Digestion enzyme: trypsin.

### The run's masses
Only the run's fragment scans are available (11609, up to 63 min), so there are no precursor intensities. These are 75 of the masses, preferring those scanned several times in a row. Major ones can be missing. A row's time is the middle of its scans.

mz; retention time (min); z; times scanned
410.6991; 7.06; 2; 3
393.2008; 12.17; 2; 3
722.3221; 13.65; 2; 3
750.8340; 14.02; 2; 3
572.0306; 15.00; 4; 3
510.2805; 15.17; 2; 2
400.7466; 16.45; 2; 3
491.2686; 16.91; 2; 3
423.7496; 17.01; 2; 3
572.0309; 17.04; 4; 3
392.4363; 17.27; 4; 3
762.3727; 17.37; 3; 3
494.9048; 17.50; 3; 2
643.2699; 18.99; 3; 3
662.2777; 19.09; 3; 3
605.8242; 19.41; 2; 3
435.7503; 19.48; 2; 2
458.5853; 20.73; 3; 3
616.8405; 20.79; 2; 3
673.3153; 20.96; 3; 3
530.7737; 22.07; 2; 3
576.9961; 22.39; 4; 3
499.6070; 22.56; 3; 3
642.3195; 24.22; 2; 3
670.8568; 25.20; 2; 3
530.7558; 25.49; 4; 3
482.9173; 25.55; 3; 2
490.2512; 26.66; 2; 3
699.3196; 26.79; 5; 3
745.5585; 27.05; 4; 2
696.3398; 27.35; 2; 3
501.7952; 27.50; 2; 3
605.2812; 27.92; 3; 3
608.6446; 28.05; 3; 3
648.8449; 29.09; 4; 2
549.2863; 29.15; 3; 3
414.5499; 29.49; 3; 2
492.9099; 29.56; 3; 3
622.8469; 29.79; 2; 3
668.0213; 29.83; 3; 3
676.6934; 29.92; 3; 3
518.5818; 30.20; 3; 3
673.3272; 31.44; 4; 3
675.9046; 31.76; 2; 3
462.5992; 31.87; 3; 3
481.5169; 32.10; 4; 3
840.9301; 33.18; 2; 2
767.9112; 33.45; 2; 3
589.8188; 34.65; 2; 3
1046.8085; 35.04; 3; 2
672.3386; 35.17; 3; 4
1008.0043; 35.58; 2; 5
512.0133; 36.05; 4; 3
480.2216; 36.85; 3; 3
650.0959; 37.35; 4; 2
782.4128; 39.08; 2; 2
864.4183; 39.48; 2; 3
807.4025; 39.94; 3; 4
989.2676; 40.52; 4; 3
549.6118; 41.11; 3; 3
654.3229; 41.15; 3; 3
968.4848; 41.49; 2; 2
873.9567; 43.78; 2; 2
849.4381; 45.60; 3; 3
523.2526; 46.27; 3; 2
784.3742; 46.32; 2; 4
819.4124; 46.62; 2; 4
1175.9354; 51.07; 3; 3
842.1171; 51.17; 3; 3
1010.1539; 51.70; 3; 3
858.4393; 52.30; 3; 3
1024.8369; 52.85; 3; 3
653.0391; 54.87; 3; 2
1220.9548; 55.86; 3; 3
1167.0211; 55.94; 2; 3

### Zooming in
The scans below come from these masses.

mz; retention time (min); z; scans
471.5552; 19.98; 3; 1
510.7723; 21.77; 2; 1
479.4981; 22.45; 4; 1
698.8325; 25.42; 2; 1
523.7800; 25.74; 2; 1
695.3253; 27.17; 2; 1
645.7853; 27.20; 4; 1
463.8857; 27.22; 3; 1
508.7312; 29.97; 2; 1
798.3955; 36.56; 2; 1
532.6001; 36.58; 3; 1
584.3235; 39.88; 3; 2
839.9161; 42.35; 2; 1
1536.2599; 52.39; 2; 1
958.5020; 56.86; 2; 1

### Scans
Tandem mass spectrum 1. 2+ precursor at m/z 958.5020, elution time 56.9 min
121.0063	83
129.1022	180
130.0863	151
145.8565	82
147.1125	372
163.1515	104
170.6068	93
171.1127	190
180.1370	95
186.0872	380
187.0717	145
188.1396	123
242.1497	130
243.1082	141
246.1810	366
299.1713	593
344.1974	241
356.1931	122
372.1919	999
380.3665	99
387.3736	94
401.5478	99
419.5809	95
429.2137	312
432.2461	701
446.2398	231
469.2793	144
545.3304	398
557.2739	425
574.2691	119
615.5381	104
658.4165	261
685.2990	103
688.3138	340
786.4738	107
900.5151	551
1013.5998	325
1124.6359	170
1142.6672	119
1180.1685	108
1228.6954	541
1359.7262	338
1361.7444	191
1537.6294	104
Peptide call: (-17.03)-QFLGQMSQLNQLLGEVK
How sure: 0.99
What each peak is: 147.1125 -> y(1); 246.1810 -> y(2); 432.2461 -> y(4); 545.3304 -> y(5); 658.4165 -> y(6); 786.4738 -> y(7); 900.5151 -> y(8); 1013.5998 -> y(9); 1228.6954 -> y(11); 1359.7262 -> y(12); 372.1919 -> b(3); 429.2137 -> b(4); 557.2739 -> b(5); 688.3138 -> b(6); 129.1022 -> y(1)-H2O; 130.0863 -> y(1)-NH3; 1124.6359 -> y(10)-NH3; 344.1974 -> a(3); 171.1127 -> int. LG; 186.0872 -> int. GQ; 187.0717 -> int. GE; 242.1497 -> int. QL; 243.1082 -> int. NQ; 299.1713 -> int. LGQ; 356.1931 -> int. QLN; 446.2398 -> int. FLGQ; 469.2793 -> int. LNQL

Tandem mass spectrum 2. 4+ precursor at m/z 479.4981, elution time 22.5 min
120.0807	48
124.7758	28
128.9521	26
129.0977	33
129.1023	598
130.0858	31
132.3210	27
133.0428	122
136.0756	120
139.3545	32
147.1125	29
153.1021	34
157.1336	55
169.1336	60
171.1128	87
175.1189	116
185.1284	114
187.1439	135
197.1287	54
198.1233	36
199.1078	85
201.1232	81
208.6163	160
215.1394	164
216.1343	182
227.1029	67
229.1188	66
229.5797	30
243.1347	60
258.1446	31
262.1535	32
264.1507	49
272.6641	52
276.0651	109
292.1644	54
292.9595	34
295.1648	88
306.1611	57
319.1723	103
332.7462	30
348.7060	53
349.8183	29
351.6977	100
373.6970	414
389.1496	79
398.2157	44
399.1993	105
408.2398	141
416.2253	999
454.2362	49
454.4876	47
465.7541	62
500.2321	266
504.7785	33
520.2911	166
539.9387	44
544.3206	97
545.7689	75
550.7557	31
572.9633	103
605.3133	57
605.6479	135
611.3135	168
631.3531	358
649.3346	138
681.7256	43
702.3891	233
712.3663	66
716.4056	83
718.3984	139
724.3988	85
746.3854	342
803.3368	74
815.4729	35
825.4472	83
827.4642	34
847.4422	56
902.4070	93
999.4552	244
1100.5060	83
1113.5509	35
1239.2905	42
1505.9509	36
Peptide call: TPVREELC(+57.02)DLASKPGSR
How sure: 0.99
What each peak is: 175.1189 -> y(1); 262.1535 -> y(2); 319.1723 -> y(3); 416.2253 -> y(4); 208.6163 -> y(4)^2+; 544.3206 -> y(5); 272.6641 -> y(5)^2+; 631.3531 -> y(6); 702.3891 -> y(7); 351.6977 -> y(7)^2+; 815.4729 -> y(8); 408.2398 -> y(8)^2+; 465.7541 -> y(9)^2+; 545.7689 -> y(10)^2+; 539.9387 -> y(14)^3+; 572.9633 -> y(15)^3+; 605.3133 -> y(16)^3+; 454.2362 -> y(16)^4+; 199.1078 -> b(2); 292.1644 -> b(5)^2+; 712.3663 -> b(6); 825.4472 -> b(7); 1100.5060 -> b(9); 550.7557 -> b(9)^2+; 398.2157 -> y(4)-H2O; 399.1993 -> y(4)-NH3; 264.1507 -> y(5)-NH3^2+; 171.1128 -> a(2); 389.1496 -> int. LC(+57.02)D; 611.3135 -> int. PVREE; 724.3988 -> int. PVREEL; 133.0428 -> imm(C(cam)); 454.4876 -> y(16)^4+ iso1

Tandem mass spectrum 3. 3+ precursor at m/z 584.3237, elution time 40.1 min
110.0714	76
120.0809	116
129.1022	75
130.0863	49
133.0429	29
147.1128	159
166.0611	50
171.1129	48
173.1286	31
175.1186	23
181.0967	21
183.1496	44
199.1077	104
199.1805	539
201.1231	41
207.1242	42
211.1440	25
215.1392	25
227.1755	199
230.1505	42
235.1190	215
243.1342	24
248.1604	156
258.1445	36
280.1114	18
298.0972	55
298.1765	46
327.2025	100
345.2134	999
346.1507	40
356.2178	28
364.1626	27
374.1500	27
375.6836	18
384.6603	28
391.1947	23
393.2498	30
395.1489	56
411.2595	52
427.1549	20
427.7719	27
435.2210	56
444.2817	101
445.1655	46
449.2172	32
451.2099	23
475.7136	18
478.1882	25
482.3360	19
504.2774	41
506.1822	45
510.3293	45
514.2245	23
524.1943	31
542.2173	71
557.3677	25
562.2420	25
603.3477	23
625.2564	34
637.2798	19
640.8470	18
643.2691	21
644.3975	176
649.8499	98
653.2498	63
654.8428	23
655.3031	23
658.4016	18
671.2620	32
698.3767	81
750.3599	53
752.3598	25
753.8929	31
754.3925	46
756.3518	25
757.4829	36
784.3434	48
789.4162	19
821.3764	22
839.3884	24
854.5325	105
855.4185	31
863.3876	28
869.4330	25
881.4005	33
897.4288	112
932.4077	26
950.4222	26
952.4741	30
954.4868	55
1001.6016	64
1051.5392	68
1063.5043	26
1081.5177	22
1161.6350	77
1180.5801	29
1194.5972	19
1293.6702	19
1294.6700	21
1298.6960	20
Peptide call: LLEPHC(+57.02)FPLSLVPTK
How sure: 0.99
What each peak is: 147.1128 -> y(1); 248.1604 -> y(2); 345.2134 -> y(3); 444.2817 -> y(4); 557.3677 -> y(5); 644.3975 -> y(6); 757.4829 -> y(7); 854.5325 -> y(8); 427.7719 -> y(8)^2+; 1001.6016 -> y(9); 1161.6350 -> y(10); 1298.6960 -> y(11); 649.8499 -> y(11)^2+; 698.3767 -> y(12)^2+; 227.1755 -> b(2); 356.2178 -> b(3); 750.3599 -> b(6); 375.6836 -> b(6)^2+; 897.4288 -> b(7); 449.2172 -> b(7)^2+; 1194.5972 -> b(10); 129.1022 -> y(1)-H2O; 130.0863 -> y(1)-NH3; 230.1505 -> y(2)-H2O; 327.2025 -> y(3)-H2O; 640.8470 -> y(11)-H2O^2+; 753.8929 -> y(13)-H2O^2+; 199.1805 -> a(2); 869.4330 -> a(7); 171.1129 -> int. PT-CO; 173.1286 -> int. LS-CO; 181.0967 -> int. PT-H2O; 183.1496 -> int. PL-CO; 199.1077 -> int. PT; 201.1231 -> int. LS; 207.1242 -> int. PH-CO; 211.1440 -> int. PL; 215.1392 -> int. LE-CO; 235.1190 -> int. PH; 243.1342 -> int. LE; 298.0972 -> int. HC(+57.02); 298.1765 -> int. PLS; 346.1507 -> int. EPH-H2O; 364.1626 -> int. EPH; 395.1489 -> int. PHC(+57.02); 411.2595 -> int. PLSL; 445.1655 -> int. HC(+57.02)F; 510.3293 -> int. PLSLV; 524.1943 -> int. EPHC(+57.02); 542.2173 -> int. PHC(+57.02)F; 752.3598 -> int. PHC(+57.02)FPL; 110.0714 -> imm(H); 120.0809 -> imm(F); 133.0429 -> imm(C(cam)); 754.3925 -> y(13)-H2O^2+ iso1

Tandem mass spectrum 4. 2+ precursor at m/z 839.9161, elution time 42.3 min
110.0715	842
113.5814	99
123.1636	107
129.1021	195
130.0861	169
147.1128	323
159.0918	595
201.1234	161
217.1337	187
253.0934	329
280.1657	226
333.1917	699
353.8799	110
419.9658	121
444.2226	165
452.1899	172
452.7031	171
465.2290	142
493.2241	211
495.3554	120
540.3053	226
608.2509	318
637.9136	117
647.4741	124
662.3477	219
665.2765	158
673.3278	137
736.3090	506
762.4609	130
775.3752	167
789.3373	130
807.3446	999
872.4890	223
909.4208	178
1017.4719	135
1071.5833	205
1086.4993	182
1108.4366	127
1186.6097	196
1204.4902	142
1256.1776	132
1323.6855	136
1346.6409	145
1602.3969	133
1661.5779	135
Peptide call: C(+39.99)LVHDGAAPISLEWK
How sure: 0.70
What each peak is: 147.1128 -> y(1); 333.1917 -> y(2); 662.3477 -> y(5); 872.4890 -> y(7); 1071.5833 -> y(10); 1186.6097 -> y(11); 493.2241 -> b(4); 608.2509 -> b(5); 665.2765 -> b(6); 736.3090 -> b(7); 807.3446 -> b(8); 452.7031 -> b(9)^2+; 1346.6409 -> b(13); 129.1021 -> y(1)-H2O; 130.0861 -> y(1)-NH3; 444.2226 -> y(3)-H2O; 789.3373 -> b(8)-H2O; 1086.4993 -> b(11)-H2O; 465.2290 -> a(4); 201.1234 -> int. IS; 253.0934 -> int. HD; 540.3053 -> int. PISLE; 110.0715 -> imm(H); 159.0918 -> imm(W)

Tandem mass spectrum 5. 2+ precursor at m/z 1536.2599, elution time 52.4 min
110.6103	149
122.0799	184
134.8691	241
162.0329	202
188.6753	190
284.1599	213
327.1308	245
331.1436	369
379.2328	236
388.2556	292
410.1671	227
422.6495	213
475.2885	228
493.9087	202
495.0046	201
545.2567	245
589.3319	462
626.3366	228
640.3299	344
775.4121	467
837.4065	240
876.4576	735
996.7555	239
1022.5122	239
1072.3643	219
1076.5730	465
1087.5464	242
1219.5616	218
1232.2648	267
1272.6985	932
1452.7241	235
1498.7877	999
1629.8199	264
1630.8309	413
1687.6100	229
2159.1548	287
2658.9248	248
Peptide call: SSSTVTLGC(+57.02)LVSSYMPEPVTVTWNSGALK
How sure: 0.90
What each peak is: 388.2556 -> y(4); 475.2885 -> y(5); 589.3319 -> y(6); 775.4121 -> y(7); 876.4576 -> y(8); 1076.5730 -> y(10); 1272.6985 -> y(12); 1498.7877 -> y(14); 1629.8199 -> y(15); 545.2567 -> b(6)-H2O; 1087.5464 -> b(11)-H2O; 331.1436 -> int. LGC(+57.02); 1630.8309 -> y(15) iso1

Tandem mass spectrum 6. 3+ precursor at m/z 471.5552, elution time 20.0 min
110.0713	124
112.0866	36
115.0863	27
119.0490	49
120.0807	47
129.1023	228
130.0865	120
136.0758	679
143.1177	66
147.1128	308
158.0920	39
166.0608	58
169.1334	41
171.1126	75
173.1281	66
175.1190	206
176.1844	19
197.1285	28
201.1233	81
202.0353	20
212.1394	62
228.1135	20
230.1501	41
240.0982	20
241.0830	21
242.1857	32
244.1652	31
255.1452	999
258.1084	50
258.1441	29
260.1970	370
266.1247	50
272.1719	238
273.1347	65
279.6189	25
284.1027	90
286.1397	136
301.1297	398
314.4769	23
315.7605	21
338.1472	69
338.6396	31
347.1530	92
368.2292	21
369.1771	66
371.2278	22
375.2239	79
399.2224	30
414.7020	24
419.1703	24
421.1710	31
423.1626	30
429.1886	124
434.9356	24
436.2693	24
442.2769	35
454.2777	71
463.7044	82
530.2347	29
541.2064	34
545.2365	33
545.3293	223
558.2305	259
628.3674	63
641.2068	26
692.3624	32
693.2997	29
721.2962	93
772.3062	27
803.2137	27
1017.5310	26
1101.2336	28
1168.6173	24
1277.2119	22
Peptide call: YHQEYM(+15.99)GLDLK
How sure: 0.99
What each peak is: 147.1128 -> y(1); 260.1970 -> y(2); 375.2239 -> y(3); 545.3293 -> y(5); 692.3624 -> y(6); 301.1297 -> b(2); 429.1886 -> b(3); 558.2305 -> b(4); 279.6189 -> b(4)^2+; 721.2962 -> b(5); 129.1023 -> y(1)-H2O; 130.0865 -> y(1)-NH3; 242.1857 -> y(2)-H2O; 628.3674 -> y(6)-CH4SO; 541.2064 -> b(4)-NH3; 273.1347 -> a(2); 530.2347 -> a(4); 693.2997 -> a(5); 143.1177 -> int. GL-CO; 171.1126 -> int. GL; 240.0982 -> int. QE-H2O; 258.1084 -> int. QE; 266.1247 -> int. HQ; 286.1397 -> int. GLD; 399.2224 -> int. GLDL; 421.1710 -> int. QEY; 110.0713 -> imm(H); 136.0758 -> imm(Y)

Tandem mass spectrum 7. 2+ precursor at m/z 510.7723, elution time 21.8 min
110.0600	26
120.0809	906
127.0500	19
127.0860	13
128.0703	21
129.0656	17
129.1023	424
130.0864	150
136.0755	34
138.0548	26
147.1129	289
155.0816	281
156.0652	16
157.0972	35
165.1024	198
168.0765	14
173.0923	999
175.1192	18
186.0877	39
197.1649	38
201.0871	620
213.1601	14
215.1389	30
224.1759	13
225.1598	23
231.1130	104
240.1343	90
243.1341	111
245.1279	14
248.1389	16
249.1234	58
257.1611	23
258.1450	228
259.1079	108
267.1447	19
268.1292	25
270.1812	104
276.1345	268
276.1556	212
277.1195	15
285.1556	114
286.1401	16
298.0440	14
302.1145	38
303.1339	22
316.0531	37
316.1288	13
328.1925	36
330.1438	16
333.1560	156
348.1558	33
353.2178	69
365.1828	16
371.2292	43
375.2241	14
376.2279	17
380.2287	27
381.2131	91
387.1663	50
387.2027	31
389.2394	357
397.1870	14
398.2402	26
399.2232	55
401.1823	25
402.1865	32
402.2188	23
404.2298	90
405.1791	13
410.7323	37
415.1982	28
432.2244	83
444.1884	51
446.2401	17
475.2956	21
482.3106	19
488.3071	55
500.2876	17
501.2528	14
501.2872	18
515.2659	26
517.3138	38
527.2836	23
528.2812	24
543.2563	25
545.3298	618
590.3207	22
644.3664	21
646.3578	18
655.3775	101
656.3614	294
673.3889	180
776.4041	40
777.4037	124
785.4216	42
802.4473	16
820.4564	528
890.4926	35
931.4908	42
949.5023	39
Peptide call: AEFQGVLEK
How sure: 0.99
What each peak is: 147.1129 -> y(1); 276.1556 -> y(2); 389.2394 -> y(3); 488.3071 -> y(4); 545.3298 -> y(5); 673.3889 -> y(6); 820.4564 -> y(7); 410.7323 -> y(7)^2+; 949.5023 -> y(8); 201.0871 -> b(2); 348.1558 -> b(3); 129.1023 -> y(1)-H2O; 130.0864 -> y(1)-NH3; 258.1450 -> y(2)-H2O; 371.2292 -> y(3)-H2O; 655.3775 -> y(6)-H2O; 656.3614 -> y(6)-NH3; 328.1925 -> y(6)-H2O^2+; 802.4473 -> y(7)-H2O; 402.2188 -> y(7)-NH3^2+; 931.4908 -> y(8)-H2O; 330.1438 -> b(3)-H2O; 173.0923 -> a(2); 157.0972 -> int. GV; 186.0877 -> int. QG; 213.1601 -> int. VL; 215.1389 -> int. LE-CO; 243.1341 -> int. LE; 248.1389 -> int. FQ-CO; 249.1234 -> int. EF-CO; 259.1079 -> int. EF-H2O; 270.1812 -> int. GVL; 276.1345 -> int. FQ; 277.1195 -> int. EF; 285.1556 -> int. QGV; 333.1560 -> int. FQG; 387.1663 -> int. EFQ-H2O; 398.2402 -> int. QGVL; 399.2232 -> int. GVLE; 405.1791 -> int. EFQ; 432.2244 -> int. FQGV; 120.0809 -> imm(F)

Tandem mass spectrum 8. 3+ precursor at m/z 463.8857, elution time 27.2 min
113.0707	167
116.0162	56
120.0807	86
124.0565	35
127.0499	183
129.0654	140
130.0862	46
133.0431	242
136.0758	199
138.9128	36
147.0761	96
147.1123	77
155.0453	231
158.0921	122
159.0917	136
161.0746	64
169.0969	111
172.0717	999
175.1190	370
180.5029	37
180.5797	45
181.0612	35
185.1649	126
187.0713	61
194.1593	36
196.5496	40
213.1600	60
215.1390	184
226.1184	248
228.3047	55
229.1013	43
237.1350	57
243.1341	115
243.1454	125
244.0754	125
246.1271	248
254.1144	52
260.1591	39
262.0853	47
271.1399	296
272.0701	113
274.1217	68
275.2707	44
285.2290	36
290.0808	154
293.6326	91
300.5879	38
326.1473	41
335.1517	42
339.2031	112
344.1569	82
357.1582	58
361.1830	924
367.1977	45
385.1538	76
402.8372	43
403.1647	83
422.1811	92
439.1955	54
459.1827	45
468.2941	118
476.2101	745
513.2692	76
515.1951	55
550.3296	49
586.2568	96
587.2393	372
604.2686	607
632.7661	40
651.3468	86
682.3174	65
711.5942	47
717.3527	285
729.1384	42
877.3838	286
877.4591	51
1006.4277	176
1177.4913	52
Peptide call: GNVLEC(+57.02)LQDGER
How sure: 0.99
What each peak is: 175.1190 -> y(1); 361.1830 -> y(3); 476.2101 -> y(4); 604.2686 -> y(5); 717.3527 -> y(6); 877.3838 -> y(7); 439.1955 -> y(7)^2+; 1006.4277 -> y(8); 172.0717 -> b(2); 271.1399 -> b(3); 513.2692 -> b(5); 158.0921 -> y(1)-NH3; 344.1569 -> y(3)-NH3; 459.1827 -> y(4)-NH3; 586.2568 -> y(5)-H2O; 587.2393 -> y(5)-NH3; 293.6326 -> y(5)-H2O^2+; 155.0453 -> b(2)-NH3; 254.1144 -> b(3)-NH3; 367.1977 -> b(4)-NH3; 243.1454 -> a(3); 185.1649 -> int. VL-CO; 187.0713 -> int. GE; 213.1600 -> int. VL; 215.1390 -> int. LE-CO; 243.1341 -> int. LE; 246.1271 -> int. C(+57.02)L-CO; 262.0853 -> int. EC(+57.02)-CO; 272.0701 -> int. EC(+57.02)-H2O; 274.1217 -> int. C(+57.02)L; 290.0808 -> int. EC(+57.02); 385.1538 -> int. LEC(+57.02)-H2O; 403.1647 -> int. LEC(+57.02); 133.0431 -> imm(C(cam))

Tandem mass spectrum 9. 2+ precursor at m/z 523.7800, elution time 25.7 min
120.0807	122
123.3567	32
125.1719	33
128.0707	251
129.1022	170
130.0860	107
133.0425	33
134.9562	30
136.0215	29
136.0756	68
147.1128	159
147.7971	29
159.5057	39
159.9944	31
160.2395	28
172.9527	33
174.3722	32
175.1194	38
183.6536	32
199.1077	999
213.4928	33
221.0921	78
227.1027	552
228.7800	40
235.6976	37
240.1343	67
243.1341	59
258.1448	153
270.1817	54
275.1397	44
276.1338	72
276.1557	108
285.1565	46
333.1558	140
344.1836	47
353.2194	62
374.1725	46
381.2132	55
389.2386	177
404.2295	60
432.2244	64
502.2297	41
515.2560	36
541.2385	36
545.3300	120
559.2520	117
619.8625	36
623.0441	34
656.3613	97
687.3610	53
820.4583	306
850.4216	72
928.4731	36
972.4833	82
Relative to scan 7, this peptide measures about 26.02 Da heavier. Shared peaks include scan 7's y(1), y(2), y(3), y(5) and y(7). Shifted by that mass: that scan's b(2) to 227.1027, b(3) to 374.1725.
Peptide call: (+26.02)-AEFQGVLEK
How sure: 0.90
What each peak is: 147.1128 -> y(1); 276.1557 -> y(2); 389.2386 -> y(3); 545.3300 -> y(5); 820.4583 -> y(7); 227.1027 -> b(2); 374.1725 -> b(3); 502.2297 -> b(4); 559.2520 -> b(5); 129.1022 -> y(1)-H2O; 130.0860 -> y(1)-NH3; 258.1448 -> y(2)-H2O; 656.3613 -> y(6)-NH3; 541.2385 -> b(5)-H2O; 199.1077 -> a(2); 243.1341 -> int. LE; 270.1817 -> int. GVL; 276.1338 -> int. FQ; 285.1565 -> int. QGV; 333.1558 -> int. FQG; 432.2244 -> int. FQGV; 120.0807 -> imm(F)

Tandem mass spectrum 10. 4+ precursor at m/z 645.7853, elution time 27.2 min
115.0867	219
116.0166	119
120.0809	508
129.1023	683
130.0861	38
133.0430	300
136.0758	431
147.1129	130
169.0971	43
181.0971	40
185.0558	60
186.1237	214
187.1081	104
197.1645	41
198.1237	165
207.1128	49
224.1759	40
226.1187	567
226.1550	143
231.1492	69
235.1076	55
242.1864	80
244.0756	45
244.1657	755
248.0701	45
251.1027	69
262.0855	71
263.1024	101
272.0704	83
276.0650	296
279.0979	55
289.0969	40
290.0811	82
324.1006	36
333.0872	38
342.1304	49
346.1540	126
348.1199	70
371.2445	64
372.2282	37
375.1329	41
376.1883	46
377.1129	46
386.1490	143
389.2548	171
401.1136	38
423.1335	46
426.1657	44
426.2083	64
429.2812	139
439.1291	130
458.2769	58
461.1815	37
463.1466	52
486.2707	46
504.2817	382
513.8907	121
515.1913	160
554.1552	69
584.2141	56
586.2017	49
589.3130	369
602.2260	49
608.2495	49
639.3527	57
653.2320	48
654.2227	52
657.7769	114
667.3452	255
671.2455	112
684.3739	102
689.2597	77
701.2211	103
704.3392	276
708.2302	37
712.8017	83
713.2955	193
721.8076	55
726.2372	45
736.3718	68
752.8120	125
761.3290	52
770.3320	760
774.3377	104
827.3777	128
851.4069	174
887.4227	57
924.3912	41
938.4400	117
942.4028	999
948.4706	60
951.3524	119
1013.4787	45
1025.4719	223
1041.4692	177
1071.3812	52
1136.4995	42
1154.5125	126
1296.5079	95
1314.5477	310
Peptide call: KLFDYC(+57.02)DVPQC(+57.02)ESSFDC(+57.02)GKPK
How sure: 0.99
What each peak is: 147.1129 -> y(1); 244.1657 -> y(2); 429.2812 -> y(4); 589.3130 -> y(5); 704.3392 -> y(6); 851.4069 -> y(7); 426.2083 -> y(7)^2+; 938.4400 -> y(8); 1025.4719 -> y(9); 1154.5125 -> y(10); 1314.5477 -> y(11); 657.7769 -> y(11)^2+; 721.8076 -> y(12)^2+; 770.3320 -> y(13)^2+; 513.8907 -> y(13)^3+; 242.1864 -> b(2); 389.2548 -> b(3); 504.2817 -> b(4); 667.3452 -> b(5); 827.3777 -> b(6); 942.4028 -> b(7); 1041.4692 -> b(8); 129.1023 -> y(1)-H2O; 130.0861 -> y(1)-NH3; 226.1550 -> y(2)-H2O; 1136.4995 -> y(10)-H2O; 712.8017 -> y(12)-H2O^2+; 713.2955 -> y(12)-NH3^2+; 761.3290 -> y(13)-H2O^2+; 224.1759 -> b(2)-H2O; 371.2445 -> b(3)-H2O; 372.2282 -> b(3)-NH3; 186.1237 -> b(3)-H2O^2+; 486.2707 -> b(4)-H2O; 924.3912 -> b(7)-H2O; 639.3527 -> a(5); 1013.4787 -> a(8); 198.1237 -> int. PQ-CO; 207.1128 -> int. SF-CO; 226.1187 -> int. PQ; 235.1076 -> int. SF; 248.0701 -> int. C(+57.02)D-CO; 251.1027 -> int. DY-CO; 262.0855 -> int. C(+57.02)E-CO; 263.1024 -> int. FD; 272.0704 -> int. C(+57.02)E-H2O; 276.0650 -> int. C(+57.02)D; 279.0979 -> int. DY; 289.0969 -> int. QC(+57.02); 290.0811 -> int. C(+57.02)E; 324.1006 -> int. YC(+57.02); 333.0872 -> int. DC(+57.02)G; 346.1540 -> int. C(+57.02)GK; 375.1329 -> int. C(+57.02)DV; 376.1883 -> int. LFD; 377.1129 -> int. C(+57.02)ES; 386.1490 -> int. PQC(+57.02); 423.1335 -> int. FDC(+57.02); 426.1657 -> int. FDY; 439.1291 -> int. DYC(+57.02); 461.1815 -> int. DC(+57.02)GK; 515.1913 -> int. PQC(+57.02)E; 554.1552 -> int. DYC(+57.02)D; 602.2260 -> int. PQC(+57.02)ES; 689.2597 -> int. PQC(+57.02)ESS; 120.0809 -> imm(F); 133.0430 -> imm(C(cam)); 136.0758 -> imm(Y)

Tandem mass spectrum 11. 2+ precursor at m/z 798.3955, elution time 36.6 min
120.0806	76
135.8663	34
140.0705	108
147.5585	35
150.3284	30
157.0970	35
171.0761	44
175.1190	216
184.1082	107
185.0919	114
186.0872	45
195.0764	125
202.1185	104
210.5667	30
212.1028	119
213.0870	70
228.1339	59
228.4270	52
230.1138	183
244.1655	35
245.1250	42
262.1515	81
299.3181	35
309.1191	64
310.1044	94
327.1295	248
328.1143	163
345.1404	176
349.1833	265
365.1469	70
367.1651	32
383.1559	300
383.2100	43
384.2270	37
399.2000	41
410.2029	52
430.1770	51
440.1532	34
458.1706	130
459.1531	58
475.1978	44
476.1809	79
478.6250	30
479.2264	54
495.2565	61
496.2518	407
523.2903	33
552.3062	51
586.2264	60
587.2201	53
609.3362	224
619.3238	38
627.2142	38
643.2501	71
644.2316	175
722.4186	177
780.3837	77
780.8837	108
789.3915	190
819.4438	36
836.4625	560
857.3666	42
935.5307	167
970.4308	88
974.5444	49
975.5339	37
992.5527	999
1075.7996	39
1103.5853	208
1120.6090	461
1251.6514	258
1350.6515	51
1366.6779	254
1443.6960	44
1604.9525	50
Peptide call: QTDMQGVNLLFSSR
How sure: 0.99
What each peak is: 175.1190 -> y(1); 262.1515 -> y(2); 349.1833 -> y(3); 496.2518 -> y(4); 609.3362 -> y(5); 722.4186 -> y(6); 836.4625 -> y(7); 935.5307 -> y(8); 992.5527 -> y(9); 1120.6090 -> y(10); 1251.6514 -> y(11); 1366.6779 -> y(12); 230.1138 -> b(2); 345.1404 -> b(3); 476.1809 -> b(4); 245.1250 -> y(2)-NH3; 479.2264 -> y(4)-NH3; 819.4438 -> y(7)-NH3; 974.5444 -> y(9)-H2O; 975.5339 -> y(9)-NH3; 1103.5853 -> y(10)-NH3; 212.1028 -> b(2)-H2O; 213.0870 -> b(2)-NH3; 327.1295 -> b(3)-H2O; 328.1143 -> b(3)-NH3; 458.1706 -> b(4)-H2O; 459.1531 -> b(4)-NH3; 586.2264 -> b(5)-H2O; 643.2501 -> b(6)-H2O; 644.2316 -> b(6)-NH3; 970.4308 -> b(9)-NH3; 202.1185 -> a(2); 789.3915 -> p-H2O^2+; 157.0970 -> int. GV; 186.0872 -> int. QG; 228.1339 -> int. NL; 384.2270 -> int. GVNL; 399.2000 -> int. QGVN; 120.0806 -> imm(F)

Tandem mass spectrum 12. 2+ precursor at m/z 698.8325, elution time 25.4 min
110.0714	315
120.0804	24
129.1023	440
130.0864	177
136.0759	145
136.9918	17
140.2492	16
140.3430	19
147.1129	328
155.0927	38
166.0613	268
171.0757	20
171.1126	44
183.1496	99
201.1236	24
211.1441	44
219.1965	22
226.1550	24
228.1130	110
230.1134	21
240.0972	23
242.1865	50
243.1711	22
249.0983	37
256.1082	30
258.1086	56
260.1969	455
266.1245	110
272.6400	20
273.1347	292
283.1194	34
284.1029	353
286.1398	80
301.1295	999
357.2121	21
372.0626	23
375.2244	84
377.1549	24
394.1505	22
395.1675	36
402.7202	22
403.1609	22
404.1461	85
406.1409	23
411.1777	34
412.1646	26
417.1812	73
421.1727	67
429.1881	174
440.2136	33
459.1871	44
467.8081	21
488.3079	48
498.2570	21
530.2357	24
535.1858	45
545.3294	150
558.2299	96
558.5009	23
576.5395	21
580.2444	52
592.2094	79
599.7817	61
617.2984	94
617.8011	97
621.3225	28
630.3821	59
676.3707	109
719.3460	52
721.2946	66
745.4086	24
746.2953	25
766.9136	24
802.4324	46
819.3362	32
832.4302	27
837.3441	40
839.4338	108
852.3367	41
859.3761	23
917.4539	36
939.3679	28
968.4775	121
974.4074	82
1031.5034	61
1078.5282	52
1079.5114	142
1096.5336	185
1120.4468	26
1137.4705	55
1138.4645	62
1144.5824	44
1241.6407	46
Relative to scan 6, the neutral mass is about 15.99 Da lighter. Recurring here: scan 6's b(2), b(3), b(4), b(5), y(1), y(2), y(3) and y(5). Shifted by that mass: that scan's y(6) to 676.3707.
Peptide call: YHQEYMGLDLK
How sure: 0.99
What each peak is: 147.1129 -> y(1); 260.1969 -> y(2); 375.2244 -> y(3); 488.3079 -> y(4); 545.3294 -> y(5); 676.3707 -> y(6); 839.4338 -> y(7); 968.4775 -> y(8); 1096.5336 -> y(9); 617.2984 -> y(10)^2+; 301.1295 -> b(2); 429.1881 -> b(3); 558.2299 -> b(4); 721.2946 -> b(5); 852.3367 -> b(6); 1137.4705 -> b(9); 129.1023 -> y(1)-H2O; 130.0864 -> y(1)-NH3; 242.1865 -> y(2)-H2O; 243.1711 -> y(2)-NH3; 357.2121 -> y(3)-H2O; 1078.5282 -> y(9)-H2O; 1079.5114 -> y(9)-NH3; 283.1194 -> b(2)-H2O; 411.1777 -> b(3)-H2O; 412.1646 -> b(3)-NH3; 1120.4468 -> b(9)-NH3; 273.1347 -> a(2); 530.2357 -> a(4); 171.1126 -> int. GL; 230.1134 -> int. QE-CO; 240.0972 -> int. QE-H2O; 258.1086 -> int. QE; 266.1245 -> int. HQ; 286.1398 -> int. GLD; 377.1549 -> int. HQE-H2O; 395.1675 -> int. HQE; 403.1609 -> int. QEY-H2O; 417.1812 -> int. MGLD; 421.1727 -> int. QEY; 110.0714 -> imm(H); 136.0759 -> imm(Y); 617.8011 -> y(10)^2+ iso1; 1138.4645 -> b(9) iso1

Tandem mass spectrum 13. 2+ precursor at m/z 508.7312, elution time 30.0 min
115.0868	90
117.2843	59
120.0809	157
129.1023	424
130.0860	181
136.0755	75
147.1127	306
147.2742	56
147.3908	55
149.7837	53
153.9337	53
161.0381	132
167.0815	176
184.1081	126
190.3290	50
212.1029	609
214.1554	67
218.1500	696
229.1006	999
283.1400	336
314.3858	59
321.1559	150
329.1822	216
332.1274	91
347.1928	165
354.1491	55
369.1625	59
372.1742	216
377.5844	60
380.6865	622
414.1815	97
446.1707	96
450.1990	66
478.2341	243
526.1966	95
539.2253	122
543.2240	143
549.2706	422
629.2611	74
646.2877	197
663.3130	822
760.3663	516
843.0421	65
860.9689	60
Peptide call: unknown

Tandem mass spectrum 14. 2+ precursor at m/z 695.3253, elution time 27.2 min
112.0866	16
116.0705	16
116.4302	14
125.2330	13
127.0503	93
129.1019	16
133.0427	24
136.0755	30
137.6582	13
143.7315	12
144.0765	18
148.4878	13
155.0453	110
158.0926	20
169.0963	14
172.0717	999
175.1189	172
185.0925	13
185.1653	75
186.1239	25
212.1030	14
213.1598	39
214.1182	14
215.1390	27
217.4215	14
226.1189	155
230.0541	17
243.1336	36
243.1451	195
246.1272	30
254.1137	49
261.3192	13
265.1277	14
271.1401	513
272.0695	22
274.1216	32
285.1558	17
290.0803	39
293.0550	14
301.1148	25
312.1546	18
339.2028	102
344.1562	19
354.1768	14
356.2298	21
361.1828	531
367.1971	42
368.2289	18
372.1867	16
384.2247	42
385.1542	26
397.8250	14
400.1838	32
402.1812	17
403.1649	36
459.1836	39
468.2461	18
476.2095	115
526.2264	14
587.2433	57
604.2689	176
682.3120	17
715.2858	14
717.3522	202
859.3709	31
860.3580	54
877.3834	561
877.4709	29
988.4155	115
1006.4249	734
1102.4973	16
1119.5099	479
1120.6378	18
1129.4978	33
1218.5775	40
The same neutral mass as scan 8, in a different charge state and at about the same time. Recurring here: that scan's b(3), y(1), y(3), y(4), y(5), y(6), y(7) and y(8).
Peptide call: GNVLEC(+57.02)LQDGER
How sure: 0.99
What each peak is: 175.1189 -> y(1); 361.1828 -> y(3); 476.2095 -> y(4); 604.2689 -> y(5); 717.3522 -> y(6); 877.3834 -> y(7); 1006.4249 -> y(8); 1119.5099 -> y(9); 1218.5775 -> y(10); 172.0717 -> b(2); 271.1401 -> b(3); 384.2247 -> b(4); 158.0926 -> y(1)-NH3; 344.1562 -> y(3)-NH3; 459.1836 -> y(4)-NH3; 587.2433 -> y(5)-NH3; 859.3709 -> y(7)-H2O; 860.3580 -> y(7)-NH3; 988.4155 -> y(8)-H2O; 155.0453 -> b(2)-NH3; 254.1137 -> b(3)-NH3; 367.1971 -> b(4)-NH3; 144.0765 -> a(2); 243.1451 -> a(3); 356.2298 -> a(4); 185.1653 -> int. VL-CO; 186.1239 -> int. NV-CO; 213.1598 -> int. VL; 214.1182 -> int. NV; 215.1390 -> int. LE-CO; 243.1336 -> int. LE; 246.1272 -> int. C(+57.02)L-CO; 272.0695 -> int. EC(+57.02)-H2O; 274.1216 -> int. C(+57.02)L; 290.0803 -> int. EC(+57.02); 301.1148 -> int. QDG; 385.1542 -> int. LEC(+57.02)-H2O; 402.1812 -> int. C(+57.02)LQ; 403.1649 -> int. LEC(+57.02); 112.0866 -> imm(R-NH3); 133.0427 -> imm(C(cam))

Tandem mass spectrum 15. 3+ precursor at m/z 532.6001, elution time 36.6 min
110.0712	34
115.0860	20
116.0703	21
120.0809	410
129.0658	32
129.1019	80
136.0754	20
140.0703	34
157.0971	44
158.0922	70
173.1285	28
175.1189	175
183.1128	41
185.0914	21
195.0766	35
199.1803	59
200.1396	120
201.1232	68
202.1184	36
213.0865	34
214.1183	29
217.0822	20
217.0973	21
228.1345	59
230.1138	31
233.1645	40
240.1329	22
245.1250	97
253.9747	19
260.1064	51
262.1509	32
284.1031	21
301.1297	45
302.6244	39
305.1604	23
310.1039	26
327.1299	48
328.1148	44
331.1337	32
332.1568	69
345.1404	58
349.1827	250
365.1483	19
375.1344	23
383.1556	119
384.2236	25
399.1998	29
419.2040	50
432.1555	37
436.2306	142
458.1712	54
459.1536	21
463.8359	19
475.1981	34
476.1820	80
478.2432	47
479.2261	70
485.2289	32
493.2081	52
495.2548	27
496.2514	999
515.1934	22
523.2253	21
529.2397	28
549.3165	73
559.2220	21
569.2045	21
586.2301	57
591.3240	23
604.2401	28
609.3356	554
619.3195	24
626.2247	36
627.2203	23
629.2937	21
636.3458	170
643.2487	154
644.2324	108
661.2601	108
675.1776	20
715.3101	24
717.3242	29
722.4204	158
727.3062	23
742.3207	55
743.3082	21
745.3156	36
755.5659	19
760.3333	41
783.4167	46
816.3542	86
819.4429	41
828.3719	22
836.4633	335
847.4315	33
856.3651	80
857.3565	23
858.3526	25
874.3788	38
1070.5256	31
The same neutral mass as scan 11, in a different charge state and at about the same time. Recurring here: that scan's b(4), y(1), y(2), y(3), y(4), y(5), y(6) and y(7).
Peptide call: QTDMQGVNLLFSSR
How sure: 0.99
What each peak is: 175.1189 -> y(1); 262.1509 -> y(2); 349.1827 -> y(3); 496.2514 -> y(4); 609.3356 -> y(5); 722.4204 -> y(6); 836.4633 -> y(7); 230.1138 -> b(2); 345.1404 -> b(3); 476.1820 -> b(4); 604.2401 -> b(5); 661.2601 -> b(6); 760.3333 -> b(7); 874.3788 -> b(8); 158.0922 -> y(1)-NH3; 245.1250 -> y(2)-NH3; 332.1568 -> y(3)-NH3; 478.2432 -> y(4)-H2O; 479.2261 -> y(4)-NH3; 591.3240 -> y(5)-H2O; 819.4429 -> y(7)-NH3; 213.0865 -> b(2)-NH3; 327.1299 -> b(3)-H2O; 328.1148 -> b(3)-NH3; 458.1712 -> b(4)-H2O; 459.1536 -> b(4)-NH3; 586.2301 -> b(5)-H2O; 643.2487 -> b(6)-H2O; 644.2324 -> b(6)-NH3; 742.3207 -> b(7)-H2O; 743.3082 -> b(7)-NH3; 856.3651 -> b(8)-H2O; 202.1184 -> a(2); 129.1019 -> int. GV-CO; 157.0971 -> int. GV; 200.1396 -> int. NL-CO; 214.1183 -> int. VN; 217.0822 -> int. TD; 228.1345 -> int. NL; 260.1064 -> int. MQ; 375.1344 -> int. DMQ; 384.2236 -> int. GVNL; 399.1998 -> int. QGVN; 432.1555 -> int. DMQG; 120.0809 -> imm(F)

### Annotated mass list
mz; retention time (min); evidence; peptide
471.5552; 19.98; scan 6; YHQEYM(+15.99)GLDLK
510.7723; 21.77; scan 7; AEFQGVLEK
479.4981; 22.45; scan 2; TPVREELC(+57.02)DLASKPGSR
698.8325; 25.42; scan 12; YHQEYMGLDLK
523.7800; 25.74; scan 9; (+26.02)-AEFQGVLEK
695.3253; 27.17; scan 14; GNVLEC(+57.02)LQDGER
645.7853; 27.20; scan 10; KLFDYC(+57.02)DVPQC(+57.02)ESSFDC(+57.02)GKPK
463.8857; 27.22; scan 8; GNVLEC(+57.02)LQDGER
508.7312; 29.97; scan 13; unknown
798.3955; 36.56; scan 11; QTDMQGVNLLFSSR
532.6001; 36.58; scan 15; QTDMQGVNLLFSSR
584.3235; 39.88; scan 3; LLEPHC(+57.02)FPLSLVPTK
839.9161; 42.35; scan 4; C(+39.99)LVHDGAAPISLEWK (uncertain)
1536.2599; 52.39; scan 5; SSSTVTLGC(+57.02)LVSSYMPEPVTVTWNSGALK
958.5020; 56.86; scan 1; (-17.03)-QFLGQMSQLNQLLGEVK